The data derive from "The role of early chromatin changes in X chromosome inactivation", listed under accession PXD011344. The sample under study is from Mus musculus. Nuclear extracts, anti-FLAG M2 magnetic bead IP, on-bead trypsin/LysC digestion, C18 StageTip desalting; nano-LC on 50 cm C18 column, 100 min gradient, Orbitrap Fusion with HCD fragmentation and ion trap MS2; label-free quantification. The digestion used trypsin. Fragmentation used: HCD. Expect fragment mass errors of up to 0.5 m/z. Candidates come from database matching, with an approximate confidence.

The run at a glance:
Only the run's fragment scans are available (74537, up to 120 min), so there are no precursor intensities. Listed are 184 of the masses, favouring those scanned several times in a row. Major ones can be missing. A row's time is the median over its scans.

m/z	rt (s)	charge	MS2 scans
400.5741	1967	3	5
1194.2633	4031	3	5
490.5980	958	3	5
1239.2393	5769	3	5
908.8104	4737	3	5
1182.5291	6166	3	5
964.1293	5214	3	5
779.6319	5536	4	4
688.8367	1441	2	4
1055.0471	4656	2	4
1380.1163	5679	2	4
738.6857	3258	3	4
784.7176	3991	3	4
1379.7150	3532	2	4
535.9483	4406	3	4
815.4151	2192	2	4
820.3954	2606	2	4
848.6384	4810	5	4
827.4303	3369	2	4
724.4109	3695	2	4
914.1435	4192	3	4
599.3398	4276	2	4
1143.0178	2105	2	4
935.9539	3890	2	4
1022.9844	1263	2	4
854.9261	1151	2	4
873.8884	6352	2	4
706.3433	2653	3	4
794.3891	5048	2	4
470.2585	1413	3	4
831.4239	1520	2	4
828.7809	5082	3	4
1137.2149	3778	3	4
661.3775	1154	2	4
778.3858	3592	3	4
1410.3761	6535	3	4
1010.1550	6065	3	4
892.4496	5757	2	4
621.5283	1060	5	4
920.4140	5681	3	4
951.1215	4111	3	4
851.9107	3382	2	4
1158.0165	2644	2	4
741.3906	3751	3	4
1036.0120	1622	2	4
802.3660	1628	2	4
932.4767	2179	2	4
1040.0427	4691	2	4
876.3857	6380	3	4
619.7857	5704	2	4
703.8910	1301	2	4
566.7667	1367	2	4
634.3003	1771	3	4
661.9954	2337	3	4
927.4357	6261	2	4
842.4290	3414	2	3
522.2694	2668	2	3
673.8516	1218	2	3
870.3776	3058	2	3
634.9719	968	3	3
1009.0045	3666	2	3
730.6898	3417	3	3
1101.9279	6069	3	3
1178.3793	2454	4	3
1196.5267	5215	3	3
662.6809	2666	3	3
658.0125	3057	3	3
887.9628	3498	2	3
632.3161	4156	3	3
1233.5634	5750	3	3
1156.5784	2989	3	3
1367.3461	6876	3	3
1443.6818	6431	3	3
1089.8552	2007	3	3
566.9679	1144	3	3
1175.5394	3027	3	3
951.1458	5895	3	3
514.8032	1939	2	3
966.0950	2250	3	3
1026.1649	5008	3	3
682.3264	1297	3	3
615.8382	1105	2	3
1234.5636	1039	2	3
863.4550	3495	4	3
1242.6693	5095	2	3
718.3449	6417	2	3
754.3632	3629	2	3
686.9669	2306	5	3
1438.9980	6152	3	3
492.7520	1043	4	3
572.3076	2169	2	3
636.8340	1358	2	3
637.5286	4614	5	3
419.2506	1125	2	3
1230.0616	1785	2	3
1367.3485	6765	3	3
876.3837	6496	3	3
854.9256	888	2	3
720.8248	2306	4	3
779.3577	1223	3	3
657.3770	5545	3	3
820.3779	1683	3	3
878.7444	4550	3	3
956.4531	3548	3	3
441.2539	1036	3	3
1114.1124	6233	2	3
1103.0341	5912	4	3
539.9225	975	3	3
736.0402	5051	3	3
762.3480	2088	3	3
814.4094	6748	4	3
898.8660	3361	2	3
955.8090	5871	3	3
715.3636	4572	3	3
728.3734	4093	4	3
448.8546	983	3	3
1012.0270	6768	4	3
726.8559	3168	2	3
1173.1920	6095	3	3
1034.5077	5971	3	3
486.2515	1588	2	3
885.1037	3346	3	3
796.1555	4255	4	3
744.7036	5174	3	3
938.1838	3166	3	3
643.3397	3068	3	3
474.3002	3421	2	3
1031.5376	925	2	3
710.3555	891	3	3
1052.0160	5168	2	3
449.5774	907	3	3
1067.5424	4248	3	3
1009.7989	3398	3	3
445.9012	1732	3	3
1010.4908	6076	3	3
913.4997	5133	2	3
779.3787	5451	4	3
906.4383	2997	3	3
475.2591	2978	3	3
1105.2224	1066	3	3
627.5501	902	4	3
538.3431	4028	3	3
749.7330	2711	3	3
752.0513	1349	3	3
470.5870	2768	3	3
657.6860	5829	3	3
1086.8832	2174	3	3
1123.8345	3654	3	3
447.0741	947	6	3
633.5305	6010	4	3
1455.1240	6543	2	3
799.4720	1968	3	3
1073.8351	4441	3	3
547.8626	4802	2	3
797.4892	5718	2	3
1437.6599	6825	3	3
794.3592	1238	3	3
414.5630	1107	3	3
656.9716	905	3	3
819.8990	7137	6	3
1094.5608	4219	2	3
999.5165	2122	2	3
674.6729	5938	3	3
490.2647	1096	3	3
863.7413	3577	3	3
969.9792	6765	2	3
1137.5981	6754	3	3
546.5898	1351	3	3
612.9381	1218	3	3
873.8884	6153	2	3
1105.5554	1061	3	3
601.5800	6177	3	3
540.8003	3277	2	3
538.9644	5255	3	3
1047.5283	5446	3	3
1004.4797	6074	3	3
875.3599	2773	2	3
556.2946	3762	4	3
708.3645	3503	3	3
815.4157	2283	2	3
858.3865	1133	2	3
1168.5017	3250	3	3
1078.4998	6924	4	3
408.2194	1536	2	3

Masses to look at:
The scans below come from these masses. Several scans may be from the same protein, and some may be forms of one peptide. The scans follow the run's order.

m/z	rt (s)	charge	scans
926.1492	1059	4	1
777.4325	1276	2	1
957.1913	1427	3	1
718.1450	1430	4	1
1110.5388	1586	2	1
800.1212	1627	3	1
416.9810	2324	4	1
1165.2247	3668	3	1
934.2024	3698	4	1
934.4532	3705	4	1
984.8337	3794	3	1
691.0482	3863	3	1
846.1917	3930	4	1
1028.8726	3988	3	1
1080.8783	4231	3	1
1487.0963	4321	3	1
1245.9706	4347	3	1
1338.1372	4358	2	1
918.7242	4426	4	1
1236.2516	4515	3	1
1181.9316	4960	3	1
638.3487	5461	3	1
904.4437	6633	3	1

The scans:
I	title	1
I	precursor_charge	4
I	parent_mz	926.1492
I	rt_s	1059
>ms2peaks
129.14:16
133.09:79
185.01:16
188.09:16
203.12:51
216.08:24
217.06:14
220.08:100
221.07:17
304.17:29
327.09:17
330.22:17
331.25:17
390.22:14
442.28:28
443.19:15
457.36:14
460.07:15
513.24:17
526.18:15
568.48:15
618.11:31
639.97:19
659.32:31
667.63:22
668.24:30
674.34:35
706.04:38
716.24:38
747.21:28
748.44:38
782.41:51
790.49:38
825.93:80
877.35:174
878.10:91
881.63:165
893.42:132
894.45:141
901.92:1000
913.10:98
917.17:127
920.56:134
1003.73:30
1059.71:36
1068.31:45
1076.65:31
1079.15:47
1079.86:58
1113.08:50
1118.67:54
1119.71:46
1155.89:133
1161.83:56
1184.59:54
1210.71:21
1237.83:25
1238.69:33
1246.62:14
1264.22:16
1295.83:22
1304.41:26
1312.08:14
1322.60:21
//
Ions assigned: no assignments
Assignment: none found

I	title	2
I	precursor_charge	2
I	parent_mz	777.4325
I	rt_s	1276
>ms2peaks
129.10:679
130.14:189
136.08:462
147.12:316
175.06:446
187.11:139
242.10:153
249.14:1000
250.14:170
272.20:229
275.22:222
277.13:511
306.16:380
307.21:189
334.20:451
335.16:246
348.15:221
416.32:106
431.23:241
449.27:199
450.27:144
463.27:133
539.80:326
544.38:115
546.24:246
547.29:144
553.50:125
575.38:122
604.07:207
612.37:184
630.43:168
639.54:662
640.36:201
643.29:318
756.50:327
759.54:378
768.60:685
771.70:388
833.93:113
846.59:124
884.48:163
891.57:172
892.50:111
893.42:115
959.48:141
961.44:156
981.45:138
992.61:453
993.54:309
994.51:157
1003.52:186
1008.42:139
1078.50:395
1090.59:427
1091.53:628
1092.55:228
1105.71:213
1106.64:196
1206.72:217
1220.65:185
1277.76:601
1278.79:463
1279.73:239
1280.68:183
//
Ions assigned: 147.12 (y1 +K), 275.22 (y2 +K), 891.57 (y7), 992.61 (y8 +T), 1105.71 (y9 +I), 553.50 (y9(2+)), 1206.72 (y10 +T), 604.07 (y10(2+)), 1277.76 (y11 +A), 639.54 (y11(2+)), 277.13 (b2 +YI), 348.15 (b3 +A), 449.27 (b4 +T), 129.10 (y1-H2O), 431.23 (b4-H2O), 544.38 (b5-H2O), 249.14 (a2), 630.43 (y5-H2O or y11-H2O(2+)), 768.60 (prec-H2O(2+)), 892.50 (y7 M+1), 993.54 (y8 M+1), 1278.79 (y11 M+1)
Assignment: YIATITDKEMLKK
Assignment confidence: high, 99%

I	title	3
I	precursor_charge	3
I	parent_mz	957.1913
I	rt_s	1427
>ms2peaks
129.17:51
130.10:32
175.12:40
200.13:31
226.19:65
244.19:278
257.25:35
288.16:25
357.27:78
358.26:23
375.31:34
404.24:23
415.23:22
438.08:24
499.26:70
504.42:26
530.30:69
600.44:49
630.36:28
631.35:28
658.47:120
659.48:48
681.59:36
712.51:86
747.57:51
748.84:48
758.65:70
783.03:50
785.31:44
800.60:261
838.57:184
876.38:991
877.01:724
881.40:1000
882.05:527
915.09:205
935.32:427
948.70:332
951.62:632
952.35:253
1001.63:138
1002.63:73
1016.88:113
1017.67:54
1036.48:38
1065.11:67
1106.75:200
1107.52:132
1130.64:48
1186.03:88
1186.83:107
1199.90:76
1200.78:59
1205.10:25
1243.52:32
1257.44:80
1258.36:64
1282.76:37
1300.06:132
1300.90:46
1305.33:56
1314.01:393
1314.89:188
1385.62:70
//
Ions assigned: 244.19 (y2 +PK), 357.27 (y3 +L), 504.42 (y4 +F), 658.47 (y6 +PG), 1001.63 (y9 +KSK), 952.35 (y16(2+)), 1016.88 (y17(2+) +K), 1186.03 (y20(2+) +PLE), 881.40 (y22(3+) +NR), 499.26 (b4), 877.01 (b14(2+)), 935.32 (b15(2+) +D), 1106.75 (b18(2+) +KSK), 1257.44 (b21(2+) +PGF), 1314.01 (b22(2+) +L), 876.38 (b22(3+)), 129.17 (y1-H2O), 226.19 (y2-H2O), 838.57 (b7 or b21(3+)), 358.26 (y3 M+1), 659.48 (y6 M+1), 1002.63 (y9 M+1)
Assignment: IDNRPLEKPYIREEDKSKPGFLPK
Assignment confidence: fairly high, 90%

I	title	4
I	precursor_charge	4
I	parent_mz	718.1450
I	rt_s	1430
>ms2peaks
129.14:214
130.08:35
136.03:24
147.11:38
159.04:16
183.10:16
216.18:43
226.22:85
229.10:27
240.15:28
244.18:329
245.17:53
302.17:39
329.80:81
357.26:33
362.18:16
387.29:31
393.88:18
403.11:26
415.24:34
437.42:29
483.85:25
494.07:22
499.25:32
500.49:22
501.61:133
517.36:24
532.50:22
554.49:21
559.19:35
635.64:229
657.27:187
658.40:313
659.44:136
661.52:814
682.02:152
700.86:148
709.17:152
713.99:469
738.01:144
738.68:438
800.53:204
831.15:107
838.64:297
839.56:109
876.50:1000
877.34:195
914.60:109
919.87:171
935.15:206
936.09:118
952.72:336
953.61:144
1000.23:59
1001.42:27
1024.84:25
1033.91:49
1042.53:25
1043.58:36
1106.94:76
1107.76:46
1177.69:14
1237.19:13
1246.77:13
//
Same neutral mass as scan 3, in a different charge state and at about the same time. The peaks in common include scan 3's b4, b15(2+), b18(2+), b22(3+), y2, y3, y6 and y16(2+).
Ions assigned: 147.11 (y1 +K), 244.18 (y2 +P), 357.26 (y3 +L), 658.40 (y6 +PGF), 329.80 (y6(2+)), 437.42 (y8(2+) +SK), 501.61 (y9(2+) +K), 952.72 (y16(2+)), 635.64 (y16(3+)), 919.87 (y23(3+)), 229.10 (b2 +ID), 499.25 (b4 +NR), 709.17 (b6 +PL), 483.85 (b8(2+) +EK), 532.50 (b9(2+) +P), 935.15 (b15(2+)), 1042.53 (b17(2+) +KS), 1106.94 (b18(2+) +K), 876.50 (b22(3+)), 129.14 (y1-H2O), 226.22 (y2-H2O), 838.64 (b7 or b21(3+)), 713.99 (prec-H2O(4+)), 136.03 (imm Y), 659.44 (y6 M+1)
Assignment: IDNRPLEKPYIREEDKSKPGFLPK
Assignment confidence: high, 99%

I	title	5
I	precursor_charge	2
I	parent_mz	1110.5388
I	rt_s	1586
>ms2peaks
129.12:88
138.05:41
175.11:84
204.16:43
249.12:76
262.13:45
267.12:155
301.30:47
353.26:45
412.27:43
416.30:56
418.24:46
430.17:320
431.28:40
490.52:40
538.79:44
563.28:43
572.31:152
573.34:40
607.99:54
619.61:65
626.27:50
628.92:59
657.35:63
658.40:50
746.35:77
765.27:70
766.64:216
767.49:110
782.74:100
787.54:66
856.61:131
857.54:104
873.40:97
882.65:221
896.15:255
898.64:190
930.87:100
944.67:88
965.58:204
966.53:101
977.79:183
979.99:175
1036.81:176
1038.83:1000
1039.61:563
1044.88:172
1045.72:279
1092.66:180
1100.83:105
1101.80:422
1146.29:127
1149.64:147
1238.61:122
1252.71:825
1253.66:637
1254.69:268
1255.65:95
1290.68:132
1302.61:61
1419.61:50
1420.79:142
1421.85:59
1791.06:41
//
Ions assigned: 175.11 (y1 +R), 262.13 (y2 +S), 418.24 (y4 +GV), 572.31 (y6 +PG), 965.58 (y10), 1149.64 (y12 +PS), 1420.79 (y15 +PSS), 1791.06 (y19), 896.15 (y19(2+)), 977.79 (y20(2+) +Y), 267.12 (b2 +EH), 430.17 (b3 +Y), 626.27 (b5 +PV), 873.40 (b17(2+)), 979.99 (b20(2+) +GGV), 249.12 (b2-H2O), 412.27 (b3-H2O), 1101.80 (prec-H2O(2+)), 431.28 (b3 M+1), 573.34 (y6 M+1), 1421.85 (y15 M+1)
Assignment: EHYPVSSPSSPSPPAQPGGVSR
Assignment confidence: high, 99%

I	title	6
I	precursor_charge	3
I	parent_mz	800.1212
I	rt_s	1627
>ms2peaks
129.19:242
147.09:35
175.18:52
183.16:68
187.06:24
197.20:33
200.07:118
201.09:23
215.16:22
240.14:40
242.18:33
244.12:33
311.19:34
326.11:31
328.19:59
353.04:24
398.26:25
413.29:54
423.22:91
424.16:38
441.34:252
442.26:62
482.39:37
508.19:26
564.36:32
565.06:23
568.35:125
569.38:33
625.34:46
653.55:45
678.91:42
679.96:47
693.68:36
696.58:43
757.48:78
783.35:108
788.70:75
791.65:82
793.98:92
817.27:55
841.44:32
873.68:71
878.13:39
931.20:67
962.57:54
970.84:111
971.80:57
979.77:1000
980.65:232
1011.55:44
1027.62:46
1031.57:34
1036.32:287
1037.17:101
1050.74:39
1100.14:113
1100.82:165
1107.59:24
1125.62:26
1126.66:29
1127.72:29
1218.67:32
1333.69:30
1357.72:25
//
Ions assigned: 147.09 (y1 +K), 568.35 (y6), 696.58 (y7 +K), 962.57 (y9 +EH), 1333.69 (y12 +ENK), 873.68 (y16(2+)), 931.20 (y17(2+) +D), 979.77 (y18(2+) +P), 1036.32 (y19(2+) +L), 1100.14 (y20(2+) +K), 200.07 (b2 +AQ), 328.19 (b3 +K), 441.34 (b4 +L), 783.35 (b14(2+)), 1126.66 (b21(2+)), 129.19 (y1-H2O), 187.06 (y2-NH3), 183.16 (b2-NH3), 311.19 (b3-NH3), 423.22 (b4-H2O), 413.29 (a4), 625.34 (a6), 970.84 (y18-H2O(2+) or y18-NH3(2+)), 442.26 (b4 M+1), 569.38 (y6 M+1)
Assignment: AQKLPDLSLVENKEHKPGPIGK
Assignment confidence: high, 99%

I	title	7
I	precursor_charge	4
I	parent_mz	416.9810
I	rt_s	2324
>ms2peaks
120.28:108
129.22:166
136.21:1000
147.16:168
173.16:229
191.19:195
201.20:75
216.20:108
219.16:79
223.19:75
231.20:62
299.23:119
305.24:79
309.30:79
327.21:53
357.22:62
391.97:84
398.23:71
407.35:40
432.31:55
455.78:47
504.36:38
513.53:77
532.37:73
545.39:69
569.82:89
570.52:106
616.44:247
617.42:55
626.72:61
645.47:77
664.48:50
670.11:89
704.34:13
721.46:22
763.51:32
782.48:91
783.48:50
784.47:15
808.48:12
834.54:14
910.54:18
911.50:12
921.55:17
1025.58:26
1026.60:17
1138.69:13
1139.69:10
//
Ions assigned: 147.16 (y1 +K), 305.24 (y3 +SA), 532.37 (y5 +NL), 645.47 (y6 +L), 782.48 (y7 +H), 391.97 (y7(2+)), 910.54 (y8 +K), 455.78 (y8(2+)), 1025.58 (y9 +D), 513.53 (y9(2+)), 1138.69 (y10 +L), 569.82 (y10(2+)), 626.72 (y11(2+) +I), 670.11 (y12(2+) +S), 327.21 (b2 +YY), 129.22 (y1-H2O), 201.20 (y2-NH3), 504.36 (y9-H2O(2+)), 299.23 (a2), 136.21 (imm Y), 783.48 (y7 M+1), 911.50 (y8 M+1), 1026.60 (y9 M+1), 1139.69 (y10 M+1)
Assignment: YYSILDKHLNLSAK
Assignment confidence: high, 99%

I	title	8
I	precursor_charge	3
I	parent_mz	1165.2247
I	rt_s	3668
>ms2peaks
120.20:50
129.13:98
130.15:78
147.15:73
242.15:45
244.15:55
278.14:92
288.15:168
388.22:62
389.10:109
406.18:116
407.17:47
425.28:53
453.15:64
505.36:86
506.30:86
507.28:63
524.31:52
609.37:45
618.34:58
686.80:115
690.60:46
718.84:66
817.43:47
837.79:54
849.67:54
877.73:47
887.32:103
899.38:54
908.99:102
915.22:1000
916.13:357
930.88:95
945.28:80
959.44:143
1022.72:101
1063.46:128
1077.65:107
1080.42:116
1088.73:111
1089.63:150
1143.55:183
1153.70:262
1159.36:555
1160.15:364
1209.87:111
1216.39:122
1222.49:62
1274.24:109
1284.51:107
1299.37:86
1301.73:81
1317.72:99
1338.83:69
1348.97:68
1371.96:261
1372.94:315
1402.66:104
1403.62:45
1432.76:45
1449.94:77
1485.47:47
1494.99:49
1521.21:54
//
Ions assigned: 147.15 (y1 +K), 1063.46 (y9), 1209.87 (y22(2+)), 1338.83 (y24(2+) +KE), 244.15 (b2 +QD), 945.28 (b8), 930.88 (b16(2+)), 1143.55 (b20(2+)), 129.13 (y1-H2O), 1432.76 (b26-H2O(2+)), 120.20 (imm F)
Assignment: QDSNRSEKETTQVVQEAEPESGAQPRPGYFK as its M+1 isotope
Assignment confidence: low, 40%
Other candidates: none of these [low, 60%]

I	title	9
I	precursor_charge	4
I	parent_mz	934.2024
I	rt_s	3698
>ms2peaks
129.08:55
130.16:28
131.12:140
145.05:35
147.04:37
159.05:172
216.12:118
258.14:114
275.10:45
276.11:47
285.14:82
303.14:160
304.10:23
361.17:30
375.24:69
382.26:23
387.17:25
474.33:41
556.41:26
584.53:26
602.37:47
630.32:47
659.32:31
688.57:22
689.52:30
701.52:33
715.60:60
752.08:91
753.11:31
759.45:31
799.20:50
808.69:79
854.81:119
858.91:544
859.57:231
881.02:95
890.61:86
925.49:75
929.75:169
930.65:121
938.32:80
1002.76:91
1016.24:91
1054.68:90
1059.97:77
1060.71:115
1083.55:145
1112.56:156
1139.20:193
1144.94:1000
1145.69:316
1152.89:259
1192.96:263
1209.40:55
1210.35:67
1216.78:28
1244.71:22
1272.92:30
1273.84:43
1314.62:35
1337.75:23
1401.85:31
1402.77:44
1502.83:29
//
Ions assigned: 147.04 (y1 +K), 276.11 (y2 +E), 375.24 (y3 +V), 474.33 (y4 +V), 602.37 (y5 +K), 715.60 (y6 +L), 1314.62 (y11), 1502.83 (y13 +TS), 752.08 (y13(2+)), 938.32 (y17(2+)), 1002.76 (y18(2+) +E), 1152.89 (y21(2+) +GQD), 1209.40 (y22(2+) +L), 1083.55 (y29(3+)), 1112.56 (y30(3+) +S), 1144.94 (y31(3+) +P), 1192.96 (y33(3+) +GS), 159.05 (b2 +SA), 216.12 (b3 +G), 303.14 (b4 +S), 659.32 (b13(2+)), 129.08 (y1-H2O), 258.14 (y2-H2O), 925.49 (y8-H2O), 285.14 (b4-H2O), 382.26 (b5-H2O), 131.12 (a2), 275.10 (a4), 1016.24 (y27(3+) or b20-NH3(2+))
Assignment: SAGSPSSDQDEKQLGQDESTAITSEQNDILKVVEK
Assignment confidence: high, 99%

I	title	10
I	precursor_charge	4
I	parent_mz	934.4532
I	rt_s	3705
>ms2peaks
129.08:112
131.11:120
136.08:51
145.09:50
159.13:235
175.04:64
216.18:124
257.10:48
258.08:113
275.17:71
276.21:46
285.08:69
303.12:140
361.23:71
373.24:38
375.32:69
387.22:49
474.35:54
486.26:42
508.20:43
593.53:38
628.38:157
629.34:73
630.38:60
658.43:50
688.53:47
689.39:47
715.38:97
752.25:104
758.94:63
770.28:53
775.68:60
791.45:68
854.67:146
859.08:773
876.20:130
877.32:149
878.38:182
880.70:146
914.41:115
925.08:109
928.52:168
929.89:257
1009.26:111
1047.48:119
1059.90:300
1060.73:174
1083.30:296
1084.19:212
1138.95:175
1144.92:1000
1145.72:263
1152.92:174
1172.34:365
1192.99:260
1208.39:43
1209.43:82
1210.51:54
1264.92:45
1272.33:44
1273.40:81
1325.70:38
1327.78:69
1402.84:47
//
Ions assigned: 375.32 (y3 +VEK), 474.35 (y4 +V), 715.38 (y6 +LK), 593.53 (y10(2+)), 752.25 (y13(2+) +TSE), 1152.92 (y21(2+)), 1209.43 (y22(2+) +L), 1273.40 (y23(2+) +Q), 1083.30 (y29(3+)), 1144.92 (y31(3+) +PS), 1192.99 (y33(3+) +GS), 159.13 (b2 +SA), 216.18 (b3 +G), 303.12 (b4 +S), 689.39 (b8), 129.08 (y1-H2O), 258.08 (y2-H2O), 285.08 (b4-H2O), 914.41 (b10-H2O), 1172.34 (b12-NH3), 131.11 (a2), 275.17 (a4), 1059.90 (b21(2+) or y19(2+)), 929.89 (prec-H2O(4+))
Assignment: SAGSPSSDQDEKQLGQDESTAITSEQNDILKVVEK as its M+1 isotope
Assignment confidence: very low, 35%
Other candidates: SAGSPSSDQDEKQLGQDESTAITSEQN[+0.9840]DILKVVEK [very low, 25%]; SAGSPSSDQDEKQLGQDESTAITSEQ[+0.9840]NDILKVVEK [very low, 25%]; none of these [very low, 15%]

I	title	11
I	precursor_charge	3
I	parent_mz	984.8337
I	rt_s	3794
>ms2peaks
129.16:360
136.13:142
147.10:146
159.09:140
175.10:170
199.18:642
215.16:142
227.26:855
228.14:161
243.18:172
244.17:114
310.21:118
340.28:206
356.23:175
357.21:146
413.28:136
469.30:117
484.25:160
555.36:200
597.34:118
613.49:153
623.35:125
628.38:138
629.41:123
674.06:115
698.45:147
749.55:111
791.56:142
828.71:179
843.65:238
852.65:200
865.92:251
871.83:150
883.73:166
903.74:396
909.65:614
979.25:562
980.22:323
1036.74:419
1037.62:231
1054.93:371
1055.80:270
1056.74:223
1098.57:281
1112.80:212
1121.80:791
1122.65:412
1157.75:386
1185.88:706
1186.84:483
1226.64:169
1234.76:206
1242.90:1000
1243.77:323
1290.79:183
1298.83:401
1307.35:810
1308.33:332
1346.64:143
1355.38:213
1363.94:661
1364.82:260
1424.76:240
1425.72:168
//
Ions assigned: 147.10 (y1 +K), 310.21 (y2 +Y), 413.28 (y3 +C), 484.25 (y4 +A), 597.34 (y5 +L), 698.45 (y6 +T), 1098.57 (y10), 1226.64 (y11 +K), 852.65 (y15(2+)), 1036.74 (y18(2+) +NTH[+15.9949]), 1121.80 (y20(2+) +GI), 1185.88 (y22(2+) +GA), 1242.90 (y23(2+) +N), 1307.35 (y24(2+) +E), 871.83 (y24(3+)), 1363.94 (y25(2+) +L), 909.65 (y25(3+)), 227.26 (b2 +LL), 340.28 (b3 +L), 469.30 (b4 +E), 129.16 (y1-H2O), 843.65 (y15-H2O(2+)), 623.35 (b6-NH3), 199.18 (a2), 555.36 (a5), 136.13 (imm Y)
Assignment: LLLENGAGINTH[+15.9949]SNEFKESALTLACYK
Assignment confidence: medium, 70%
Other candidates: none of these [very low, 30%]

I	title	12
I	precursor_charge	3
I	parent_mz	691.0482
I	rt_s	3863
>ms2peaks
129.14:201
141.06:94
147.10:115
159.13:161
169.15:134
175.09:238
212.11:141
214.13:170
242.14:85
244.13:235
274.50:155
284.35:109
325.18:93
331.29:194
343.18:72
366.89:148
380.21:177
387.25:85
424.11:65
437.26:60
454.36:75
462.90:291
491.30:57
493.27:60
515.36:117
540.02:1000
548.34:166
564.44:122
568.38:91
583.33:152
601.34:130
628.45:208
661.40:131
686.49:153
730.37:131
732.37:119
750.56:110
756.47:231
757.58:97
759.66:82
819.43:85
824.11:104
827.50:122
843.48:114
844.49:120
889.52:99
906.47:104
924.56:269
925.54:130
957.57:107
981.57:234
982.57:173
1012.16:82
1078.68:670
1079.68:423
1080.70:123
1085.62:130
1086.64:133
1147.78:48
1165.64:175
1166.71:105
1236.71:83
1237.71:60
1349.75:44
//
Ions assigned: 387.25 (y3 +LVR), 515.36 (y4 +Q), 628.45 (y5 +L), 756.47 (y6 +Q), 827.50 (y7 +A), 924.56 (y8 +P), 462.90 (y8(2+)), 981.57 (y9 +G), 491.30 (y9(2+)), 1078.68 (y10 +P), 540.02 (y10(2+)), 1165.64 (y11 +S), 583.33 (y11(2+)), 1236.71 (y12 +A), 1349.75 (y13 +L), 759.66 (y15(2+) +PA), 343.18 (b4), 906.47 (b10), 750.56 (y15-H2O(2+)), 325.18 (b4-H2O), 147.10 (a2), 244.13 (a3), 175.09 (y1 or b2), 757.58 (y6 M+1), 925.54 (y8 M+1), 982.57 (y9 M+1), 1079.68 (y10 M+1), 1166.71 (y11 M+1), 1237.71 (y12 M+1)
Assignment: SSPAPNPALASPGPAQLQLVR
Assignment confidence: high, 99%

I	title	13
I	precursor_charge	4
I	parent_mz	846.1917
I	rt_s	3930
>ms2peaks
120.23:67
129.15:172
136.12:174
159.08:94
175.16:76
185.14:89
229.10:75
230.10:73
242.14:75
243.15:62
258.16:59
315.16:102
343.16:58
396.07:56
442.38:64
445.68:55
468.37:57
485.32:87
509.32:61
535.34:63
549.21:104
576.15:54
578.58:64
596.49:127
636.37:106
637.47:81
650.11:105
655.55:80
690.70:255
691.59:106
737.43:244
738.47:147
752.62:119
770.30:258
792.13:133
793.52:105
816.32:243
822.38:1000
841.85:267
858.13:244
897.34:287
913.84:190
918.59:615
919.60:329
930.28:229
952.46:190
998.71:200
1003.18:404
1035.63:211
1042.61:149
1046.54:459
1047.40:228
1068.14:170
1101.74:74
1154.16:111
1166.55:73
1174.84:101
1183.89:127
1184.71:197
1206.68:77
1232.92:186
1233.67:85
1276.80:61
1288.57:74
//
Ions assigned: 175.16 (y1 +R), 549.21 (y5), 636.37 (y6 +S), 737.43 (y7 +T), 952.46 (y10 +GSA), 1042.61 (y20(2+)), 1232.92 (y24(2+)), 897.34 (y26(3+) +PQ), 242.14 (b2 +KL), 509.32 (b5 +GPI), 596.49 (b6 +S), 918.59 (b9 +PPQ), 650.11 (b13(2+)), 258.16 (y2-H2O), 315.16 (y3-H2O), 578.58 (b6-H2O), 1206.68 (b23-H2O(2+)), 822.38 (b16(2+) or y24(3+)), 841.85 (prec-H2O(4+)), 120.23 (imm F), 159.08 (imm W), 738.47 (y7 M+1), 919.60 (b9 M+1)
Assignment: KLGPISPPQPPSVSAWNKPLTSFGSATSSEGTR
Assignment confidence: fairly high, 90%

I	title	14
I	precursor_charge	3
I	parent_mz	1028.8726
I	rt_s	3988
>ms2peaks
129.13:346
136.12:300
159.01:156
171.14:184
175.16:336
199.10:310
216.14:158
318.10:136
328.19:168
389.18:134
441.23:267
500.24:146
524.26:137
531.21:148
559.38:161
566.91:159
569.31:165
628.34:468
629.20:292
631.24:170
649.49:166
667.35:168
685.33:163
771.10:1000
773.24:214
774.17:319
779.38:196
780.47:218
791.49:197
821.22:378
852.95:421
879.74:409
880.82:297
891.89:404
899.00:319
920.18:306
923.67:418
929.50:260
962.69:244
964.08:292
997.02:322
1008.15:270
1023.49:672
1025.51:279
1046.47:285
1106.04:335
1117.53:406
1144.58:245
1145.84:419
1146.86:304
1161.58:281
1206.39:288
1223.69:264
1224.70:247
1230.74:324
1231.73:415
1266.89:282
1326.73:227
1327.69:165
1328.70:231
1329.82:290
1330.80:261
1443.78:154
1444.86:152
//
Ions assigned: 159.01 (y3(2+) +AVK), 569.31 (y5 +HD), 779.38 (y7 +PL), 1223.69 (y11), 771.10 (y14(2+) +PGY), 1145.84 (y21(2+)), 920.18 (y25(3+)), 199.10 (b2 +VV), 328.19 (b3 +E), 441.23 (b4 +L), 667.35 (b6 +LL), 1046.47 (b9 +QHN), 524.26 (b9(2+)), 1117.53 (b10 +A), 559.38 (b10(2+)), 1230.74 (b11 +L), 1329.82 (b12 +V), 773.24 (b14(2+) +NT), 923.67 (b25(3+)), 129.13 (y1-H2O), 649.49 (b6-H2O), 1144.58 (b21-H2O(2+)), 171.14 (a2), 821.22 (y15(2+) or b15(2+)), 136.12 (imm Y), 1224.70 (y11 M+1), 1330.80 (b12 M+1)
Assignment: VVELLLQHNALVNTPGYQNDSPLHDAVK
Assignment confidence: high, 99%

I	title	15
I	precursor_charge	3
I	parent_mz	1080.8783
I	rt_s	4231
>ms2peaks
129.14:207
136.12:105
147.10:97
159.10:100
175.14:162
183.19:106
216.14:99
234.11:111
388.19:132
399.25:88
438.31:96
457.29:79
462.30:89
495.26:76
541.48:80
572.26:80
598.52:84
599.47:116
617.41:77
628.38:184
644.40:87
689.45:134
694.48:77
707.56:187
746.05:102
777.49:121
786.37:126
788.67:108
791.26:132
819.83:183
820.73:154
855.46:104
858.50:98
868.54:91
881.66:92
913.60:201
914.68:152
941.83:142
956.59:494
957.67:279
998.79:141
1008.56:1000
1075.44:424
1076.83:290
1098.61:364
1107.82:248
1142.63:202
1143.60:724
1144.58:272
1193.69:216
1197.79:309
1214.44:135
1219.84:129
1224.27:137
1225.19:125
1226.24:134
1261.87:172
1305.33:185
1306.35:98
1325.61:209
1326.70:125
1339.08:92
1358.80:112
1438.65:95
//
Ions assigned: 147.10 (y1 +K), 234.11 (y2 +S), 462.30 (y4 +DI), 689.45 (y6 +LN), 788.67 (y7 +V), 956.59 (y9 +PA), 1098.61 (y11 +AA), 1197.79 (y12 +V), 1325.61 (y13 +K), 572.26 (y16(3+) +WDS), 1261.87 (y24(2+)), 1305.33 (y25(2+) +S), 1008.56 (y29(3+)), 457.29 (b9(2+)), 1214.44 (b12 +SLT), 1107.82 (b21(2+)), 129.14 (y1-H2O), 216.14 (y2-H2O), 399.25 (b4-H2O), 913.60 (b9 or y26(3+)), 159.10 (imm W), 957.67 (y9 M+1), 1326.70 (y13 M+1)
Assignment: SMPTSQSHGSLTAELWDSKVAAPAVLNDISK
Assignment confidence: high, 99%

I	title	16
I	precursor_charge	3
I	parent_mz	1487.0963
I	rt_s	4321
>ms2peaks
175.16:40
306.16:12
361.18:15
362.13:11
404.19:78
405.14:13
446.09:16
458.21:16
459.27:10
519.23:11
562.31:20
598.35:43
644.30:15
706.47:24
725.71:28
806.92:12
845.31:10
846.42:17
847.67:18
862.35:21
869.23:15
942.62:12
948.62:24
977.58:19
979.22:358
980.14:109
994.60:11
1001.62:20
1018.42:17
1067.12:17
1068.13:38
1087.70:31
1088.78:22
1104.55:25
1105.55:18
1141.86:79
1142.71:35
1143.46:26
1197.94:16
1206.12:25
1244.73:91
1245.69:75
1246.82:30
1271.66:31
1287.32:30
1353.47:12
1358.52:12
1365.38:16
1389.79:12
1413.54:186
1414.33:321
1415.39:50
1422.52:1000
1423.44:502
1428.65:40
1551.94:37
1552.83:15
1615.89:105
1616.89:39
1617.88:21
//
Ions assigned: no assignments
Assignment: unassigned

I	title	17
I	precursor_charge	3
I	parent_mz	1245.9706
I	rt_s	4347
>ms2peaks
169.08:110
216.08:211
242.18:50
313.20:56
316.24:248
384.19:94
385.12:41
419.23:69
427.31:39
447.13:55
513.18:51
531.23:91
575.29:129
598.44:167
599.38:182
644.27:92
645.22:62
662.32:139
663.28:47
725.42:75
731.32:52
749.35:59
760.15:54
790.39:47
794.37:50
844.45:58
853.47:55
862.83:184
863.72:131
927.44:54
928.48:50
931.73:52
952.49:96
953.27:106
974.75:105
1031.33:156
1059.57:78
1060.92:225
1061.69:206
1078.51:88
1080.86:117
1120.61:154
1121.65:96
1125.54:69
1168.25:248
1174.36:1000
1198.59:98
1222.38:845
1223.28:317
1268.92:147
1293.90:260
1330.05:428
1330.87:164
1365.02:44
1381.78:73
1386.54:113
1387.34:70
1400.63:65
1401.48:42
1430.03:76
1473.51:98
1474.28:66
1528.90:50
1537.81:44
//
Ions assigned: 725.42 (y6), 853.47 (y7 +Q), 427.31 (y7(2+)), 952.49 (y8 +V), 1120.61 (y10 +PA), 1381.78 (y12 +NF), 760.15 (y13(2+) +H), 974.75 (y18(2+)), 1031.33 (y19(2+) +L), 1080.86 (y20(2+) +V), 1222.38 (y23(2+) +PSV), 1330.05 (y25(2+) +SQ), 1386.54 (y26(2+) +L), 1430.03 (y27(2+) +S), 1473.51 (y28(2+) +S), 216.08 (b2 +SQ), 384.19 (b4 +PA), 531.23 (b5 +F), 662.32 (b6 +M), 790.39 (b7 +Q), 513.18 (b5-H2O), 1059.57 (b10-H2O), 644.27 (b6-H2O or y18-H2O(3+)), 663.28 (b6 M+1), 1121.65 (y10 M+1)
Assignment: SQPAFMQSSLSQPSVVLSGTAIHNFPAVQHQELAK as its M+1 isotope
Assignment confidence: low, 60%
Other candidates: SQPAFMQSSLSQ[+0.9840]PSVVLSGTAIHNFPAVQHQELAK [very low, 20%]; none of these [very low, 20%]

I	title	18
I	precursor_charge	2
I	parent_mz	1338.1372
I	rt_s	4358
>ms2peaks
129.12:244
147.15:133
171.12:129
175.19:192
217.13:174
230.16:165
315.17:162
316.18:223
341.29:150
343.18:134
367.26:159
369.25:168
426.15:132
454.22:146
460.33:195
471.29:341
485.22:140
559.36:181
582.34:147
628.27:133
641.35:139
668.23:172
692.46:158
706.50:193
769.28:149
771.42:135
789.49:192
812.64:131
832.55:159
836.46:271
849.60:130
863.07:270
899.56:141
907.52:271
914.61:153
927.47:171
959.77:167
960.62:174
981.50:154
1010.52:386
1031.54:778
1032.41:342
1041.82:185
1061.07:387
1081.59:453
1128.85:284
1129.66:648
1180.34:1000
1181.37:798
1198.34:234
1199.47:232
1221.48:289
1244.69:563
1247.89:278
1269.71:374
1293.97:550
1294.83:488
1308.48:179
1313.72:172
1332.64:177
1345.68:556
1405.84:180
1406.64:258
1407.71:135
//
Ions assigned: 147.15 (y1 +K), 460.33 (y4 +DVV), 559.36 (y5 +V), 836.46 (y8 +GGY), 907.52 (y9 +A), 1010.52 (y10 +C), 1081.59 (y11 +A), 1244.69 (y12 +Y), 1345.68 (y13 +T), 471.29 (b5), 129.12 (y1-H2O), 454.22 (b5-NH3), 582.34 (b6-NH3), 1313.72 (b14-NH3)
Assignment: ADVNAQSSTGNTALTYACAGGYVDVVK
Assignment confidence: fairly high, 90%

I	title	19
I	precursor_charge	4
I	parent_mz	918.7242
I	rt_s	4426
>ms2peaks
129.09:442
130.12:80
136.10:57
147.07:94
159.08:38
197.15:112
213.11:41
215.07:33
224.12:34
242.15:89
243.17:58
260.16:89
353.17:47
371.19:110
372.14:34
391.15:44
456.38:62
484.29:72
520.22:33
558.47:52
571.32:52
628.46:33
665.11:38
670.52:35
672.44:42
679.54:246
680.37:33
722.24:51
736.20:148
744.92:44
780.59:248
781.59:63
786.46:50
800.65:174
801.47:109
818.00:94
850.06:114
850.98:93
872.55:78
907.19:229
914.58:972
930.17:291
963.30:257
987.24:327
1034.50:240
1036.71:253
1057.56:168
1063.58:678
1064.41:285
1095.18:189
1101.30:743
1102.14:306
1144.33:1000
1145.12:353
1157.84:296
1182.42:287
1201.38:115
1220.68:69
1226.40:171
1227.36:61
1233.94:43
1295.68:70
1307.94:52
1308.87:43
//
Ions assigned: 147.07 (y1 +K), 260.16 (y2 +L), 391.15 (y3 +M), 520.22 (y4 +E), 558.47 (y9(2+)), 744.92 (y13(2+)), 780.59 (y14(2+) +A), 930.17 (y17(2+) +PSD), 987.24 (y18(2+) +N), 1036.71 (y19(2+) +V), 1101.30 (y20(2+) +E), 1157.84 (y21(2+) +L), 1226.40 (y22(2+) +H), 818.00 (y22(3+)), 1307.94 (y23(2+) +Y), 1034.50 (y28(3+)), 1063.58 (y29(3+) +S), 1144.33 (y31(3+) +EI), 242.15 (b2 +KI), 371.19 (b3 +E), 484.29 (b4 +I), 571.32 (b5 +S), 672.44 (b6 +T), 1057.56 (b10), 1220.68 (b11 +Y), 679.54 (b12(2+) +H), 736.20 (b13(2+) +L), 800.65 (b14(2+) +E), 850.06 (b15(2+) +V), 907.19 (b16(2+) +N), 129.09 (y1-H2O), 224.12 (b2-H2O), 353.17 (b3-H2O), 456.38 (a4), 136.10 (imm Y), 372.14 (b3 M+1)
Assignment: KIEISTIASNYHLEVNPSDAGNSDRVVIQEMLK as its M+1 isotope
Assignment confidence: fairly high, 90%

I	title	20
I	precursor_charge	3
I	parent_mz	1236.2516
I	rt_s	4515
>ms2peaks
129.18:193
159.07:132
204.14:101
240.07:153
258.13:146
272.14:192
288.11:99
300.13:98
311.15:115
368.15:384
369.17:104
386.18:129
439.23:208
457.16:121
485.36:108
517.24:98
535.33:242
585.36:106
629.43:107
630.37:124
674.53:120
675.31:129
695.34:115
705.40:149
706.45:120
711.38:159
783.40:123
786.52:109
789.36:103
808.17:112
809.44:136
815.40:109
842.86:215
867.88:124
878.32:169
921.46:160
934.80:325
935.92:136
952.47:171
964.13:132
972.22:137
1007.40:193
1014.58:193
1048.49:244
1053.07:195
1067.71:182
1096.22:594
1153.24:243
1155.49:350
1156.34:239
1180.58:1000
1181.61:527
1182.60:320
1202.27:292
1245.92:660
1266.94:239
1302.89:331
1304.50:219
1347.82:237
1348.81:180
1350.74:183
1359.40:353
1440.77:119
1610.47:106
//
Ions assigned: 711.38 (y6), 952.47 (y8 +LQ), 842.86 (y14(2+)), 964.13 (y16(2+) +NQ), 1014.58 (y17(2+) +T), 1096.22 (y18(2+) +Y), 1202.27 (y20(2+) +VI), 1245.92 (y21(2+) +S), 1302.89 (y22(2+) +N), 1359.40 (y23(2+) +L), 1440.77 (y24(2+) +Y), 258.13 (b2 +EQ), 386.18 (b3 +Q), 457.16 (b4 +A), 585.36 (b5 +Q), 1304.50 (b11), 240.07 (b2-H2O), 368.15 (b3-H2O), 439.23 (b4-H2O), 695.34 (b6-H2O), 809.44 (b7-H2O)
Assignment: EQQAQQNYLNSVIYTNQPTAHYYLQFNTSSR
Assignment confidence: high, 99%

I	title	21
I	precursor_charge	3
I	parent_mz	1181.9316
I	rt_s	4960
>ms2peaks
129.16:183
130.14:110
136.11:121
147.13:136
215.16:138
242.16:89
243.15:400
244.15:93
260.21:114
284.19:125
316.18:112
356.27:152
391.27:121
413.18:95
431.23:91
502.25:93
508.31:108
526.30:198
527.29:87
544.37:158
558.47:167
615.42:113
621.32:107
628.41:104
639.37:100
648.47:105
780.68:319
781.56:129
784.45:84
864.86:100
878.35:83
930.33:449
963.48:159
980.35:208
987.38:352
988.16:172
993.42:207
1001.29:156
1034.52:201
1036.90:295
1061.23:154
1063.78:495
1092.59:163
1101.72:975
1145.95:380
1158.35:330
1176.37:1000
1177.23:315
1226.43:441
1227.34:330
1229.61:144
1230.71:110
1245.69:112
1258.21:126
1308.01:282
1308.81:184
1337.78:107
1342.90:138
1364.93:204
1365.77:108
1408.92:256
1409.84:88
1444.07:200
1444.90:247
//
Ions assigned: 147.13 (y1 +K), 260.21 (y2 +L), 391.27 (y3 +M), 648.47 (y5 +QE), 558.47 (y9(2+)), 780.68 (y14(2+)), 930.33 (y17(2+) +PSD), 987.38 (y18(2+) +N[+0.9840]), 1036.90 (y19(2+) +V), 1101.72 (y20(2+) +E), 1158.35 (y21(2+) +L), 1226.43 (y22(2+) +H), 1308.01 (y23(2+) +Y), 1408.92 (y25(2+) +SN), 1444.07 (y26(2+) +A), 963.48 (y26(3+)), 1063.78 (y29(3+) +STI), 243.15 (b2 +IE), 356.27 (b3 +I), 544.37 (b5 +ST), 1092.59 (b10), 1229.61 (b11 +H), 615.42 (b11(2+)), 993.42 (b18(2+)), 129.16 (y1-H2O), 242.16 (y2-H2O), 502.25 (y4-H2O), 526.30 (b5-H2O), 639.37 (b6-H2O), 215.16 (a2), 1342.90 (b25(2+) or b12), 1176.37 (prec-H2O(3+)), 136.11 (imm Y), 527.29 (b5-H2O M+1)
Assignment: IEISTIASNYHLEVN[+0.9840]PSDAGNSDRVVIQEMLK
Assignment confidence: low, 45%
Other candidates: IEISTIASNYHLEVNPSDAGN[+0.9840]SDRVVIQEMLK [very low, 30%]; IEISTIASNYHLEVNPSDAGNSDRVVIQ[+0.9840]EMLK [very low, 5%]; none of these [very low, 20%]
Same sequence; the site is what is uncertain.

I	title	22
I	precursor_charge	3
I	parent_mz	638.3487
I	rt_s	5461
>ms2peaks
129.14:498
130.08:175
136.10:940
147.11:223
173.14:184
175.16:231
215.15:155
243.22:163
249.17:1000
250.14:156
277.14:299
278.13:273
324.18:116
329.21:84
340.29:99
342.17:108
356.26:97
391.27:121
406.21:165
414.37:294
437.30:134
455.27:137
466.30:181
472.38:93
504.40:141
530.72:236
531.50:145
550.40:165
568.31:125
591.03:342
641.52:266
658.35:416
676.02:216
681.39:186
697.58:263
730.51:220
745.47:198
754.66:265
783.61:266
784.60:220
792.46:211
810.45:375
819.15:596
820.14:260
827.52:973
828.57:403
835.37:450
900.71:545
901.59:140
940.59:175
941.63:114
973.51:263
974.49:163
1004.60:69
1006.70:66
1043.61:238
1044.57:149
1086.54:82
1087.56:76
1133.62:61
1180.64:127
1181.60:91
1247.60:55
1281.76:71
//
Ions assigned: 147.11 (y1 +K), 278.13 (y2 +M), 391.27 (y3 +I), 504.40 (y4 +I), 730.51 (y6 +PE), 827.52 (y7 +P), 414.37 (y7(2+)), 940.59 (y8 +I), 1043.61 (y9 +C), 1180.64 (y10 +H), 591.03 (y10(2+)), 1281.76 (y11 +T), 641.52 (y11(2+)), 754.66 (y13(2+) +LL), 819.15 (y14(2+) +E), 900.71 (y15(2+) +Y), 277.14 (b2 +LY), 406.21 (b3 +E), 973.51 (b8), 1086.54 (b9 +I), 129.14 (y1-H2O), 745.47 (y13-H2O(2+)), 249.17 (a2), 136.10 (imm Y), 828.57 (y7 M+1), 941.63 (y8 M+1), 974.49 (b8 M+1), 1044.57 (y9 M+1), 1181.60 (y10 M+1)
Assignment: LYELLTHCIPPEIIMK
Assignment confidence: high, 99%

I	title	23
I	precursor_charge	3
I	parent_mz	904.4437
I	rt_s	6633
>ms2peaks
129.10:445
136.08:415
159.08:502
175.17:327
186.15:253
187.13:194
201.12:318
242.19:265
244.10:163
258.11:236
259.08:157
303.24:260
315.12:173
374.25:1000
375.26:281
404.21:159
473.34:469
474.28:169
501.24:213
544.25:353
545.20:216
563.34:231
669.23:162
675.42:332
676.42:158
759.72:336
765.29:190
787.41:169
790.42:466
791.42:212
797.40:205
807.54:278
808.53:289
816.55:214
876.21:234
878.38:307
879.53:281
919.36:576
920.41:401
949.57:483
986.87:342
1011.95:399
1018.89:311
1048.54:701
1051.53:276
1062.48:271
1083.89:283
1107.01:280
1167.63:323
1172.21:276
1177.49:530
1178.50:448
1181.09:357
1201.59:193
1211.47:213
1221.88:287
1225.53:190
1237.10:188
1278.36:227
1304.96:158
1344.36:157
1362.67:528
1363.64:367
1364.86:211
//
Ions assigned: 175.17 (y1 +R), 303.24 (y2 +Q), 374.25 (y3 +A), 473.34 (y4 +V), 544.25 (y5 +A), 675.42 (y6 +M), 790.42 (y7 +D), 919.36 (y8 +E), 1048.54 (y9 +E), 1177.49 (y10 +E), 1362.67 (y12 +GQ), 129.10 (b2 +AG), 563.34 (b6), 807.54 (b8 +ML), 404.21 (b8(2+)), 878.38 (b9 +A), 949.57 (b10 +A), 1062.48 (b11 +L), 1018.89 (b20(2+)), 816.55 (y15-H2O(2+)), 1201.59 (y23-H2O(2+)), 136.08 (imm Y), 375.26 (y3 M+1), 474.28 (y4 M+1), 676.42 (y6 M+1), 791.42 (y7 M+1), 920.41 (y8 M+1), 1178.50 (y10 M+1), 1363.64 (y12 M+1)
Assignment: AGYSALMLAALTSVGQEEEDMAVAQR
Assignment confidence: fairly high, 90%

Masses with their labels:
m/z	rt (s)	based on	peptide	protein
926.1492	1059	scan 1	not assigned	-
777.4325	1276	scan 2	YIATITDKEMLKK	Ankrd17
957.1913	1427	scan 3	IDNRPLEKPYIREEDKSKPGFLPK	Prrc2c
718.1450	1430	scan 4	IDNRPLEKPYIREEDKSKPGFLPK	Prrc2c
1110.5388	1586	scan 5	EHYPVSSPSSPSPPAQPGGVSR	Ankrd17
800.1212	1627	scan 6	AQKLPDLSLVENKEHKPGPIGK	Prrc2c
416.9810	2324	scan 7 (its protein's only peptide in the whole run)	YYSILDKHLNLSAK	Arhgap42 (rests on one peptide)
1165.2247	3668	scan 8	QDSNRSEKETTQVVQEAEPESGAQPRPGYFK as its M+1 isotope (only a guess)	Prrc2c, if the peptide is right
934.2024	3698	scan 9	SAGSPSSDQDEKQLGQDESTAITSEQNDILKVVEK	Prrc2c
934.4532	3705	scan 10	SAGSPSSDQDEKQLGQDESTAITSEQNDILKVVEK as its M+1 isotope (modification uncertain)	Prrc2c
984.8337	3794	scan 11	LLLENGAGINTH[+15.9949]SNEFKESALTLACYK (uncertain)	Ankrd17, if the peptide is right
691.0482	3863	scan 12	SSPAPNPALASPGPAQLQLVR	Kank3
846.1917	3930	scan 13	KLGPISPPQPPSVSAWNKPLTSFGSATSSEGTR	Prrc2c
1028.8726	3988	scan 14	VVELLLQHNALVNTPGYQNDSPLHDAVK	Bard1
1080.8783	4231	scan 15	SMPTSQSHGSLTAELWDSKVAAPAVLNDISK	Prrc2c
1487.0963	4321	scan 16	not assigned	-
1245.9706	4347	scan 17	SQPAFMQSSLSQPSVVLSGTAIHNFPAVQHQELAK as its M+1 isotope (uncertain)	Prrc2c, if the peptide is right
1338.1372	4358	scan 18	ADVNAQSSTGNTALTYACAGGYVDVVK	Ankrd17
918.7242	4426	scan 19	KIEISTIASNYHLEVNPSDAGNSDRVVIQEMLK as its M+1 isotope	Rfc3
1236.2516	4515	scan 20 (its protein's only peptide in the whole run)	EQQAQQNYLNSVIYTNQPTAHYYLQFNTSSR	Ribc1 (rests on one peptide)
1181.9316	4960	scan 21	IEISTIASNYHLEVN[+0.9840]PSDAGNSDRVVIQEMLK (site uncertain)	Rfc3
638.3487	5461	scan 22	LYELLTHCIPPEIIMK	Rfc3
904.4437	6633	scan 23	AGYSALMLAALTSVGQEEEDMAVAQR	Kank3

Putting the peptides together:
- Scans 2, 5 and 18: 3 peptides of Ankyrin repeat domain-containing protein 17 (Ankrd17, Q99NH0). These scans cover residues 321-347, 1417-1429 and 2032-2053 of its 2603 residues. Scan 11 may belong here too.
- Scans 3, 4, 6, 9, 10, 13 and 15: 5 peptides of Protein PRRC2C (Prrc2c, Q3TLH4). These scans cover residues 186-220, 1286-1309, 1929-1992 and 2050-2071 of its 2846 residues. Scans 8 and 17 may belong here too.
- Scans 12 and 23: 2 peptides of KN motif and ankyrin repeat domain-containing protein 3 (Kank3, Q9Z1P7). These scans cover residues 166-186 and 640-665 of its 791 residues.
- Scans 19, 21 and 22: 3 peptides of Replication factor C subunit 3 (Rfc3, Q8R323). These scans cover residues 81-113 and 278-293 of its 356 residues.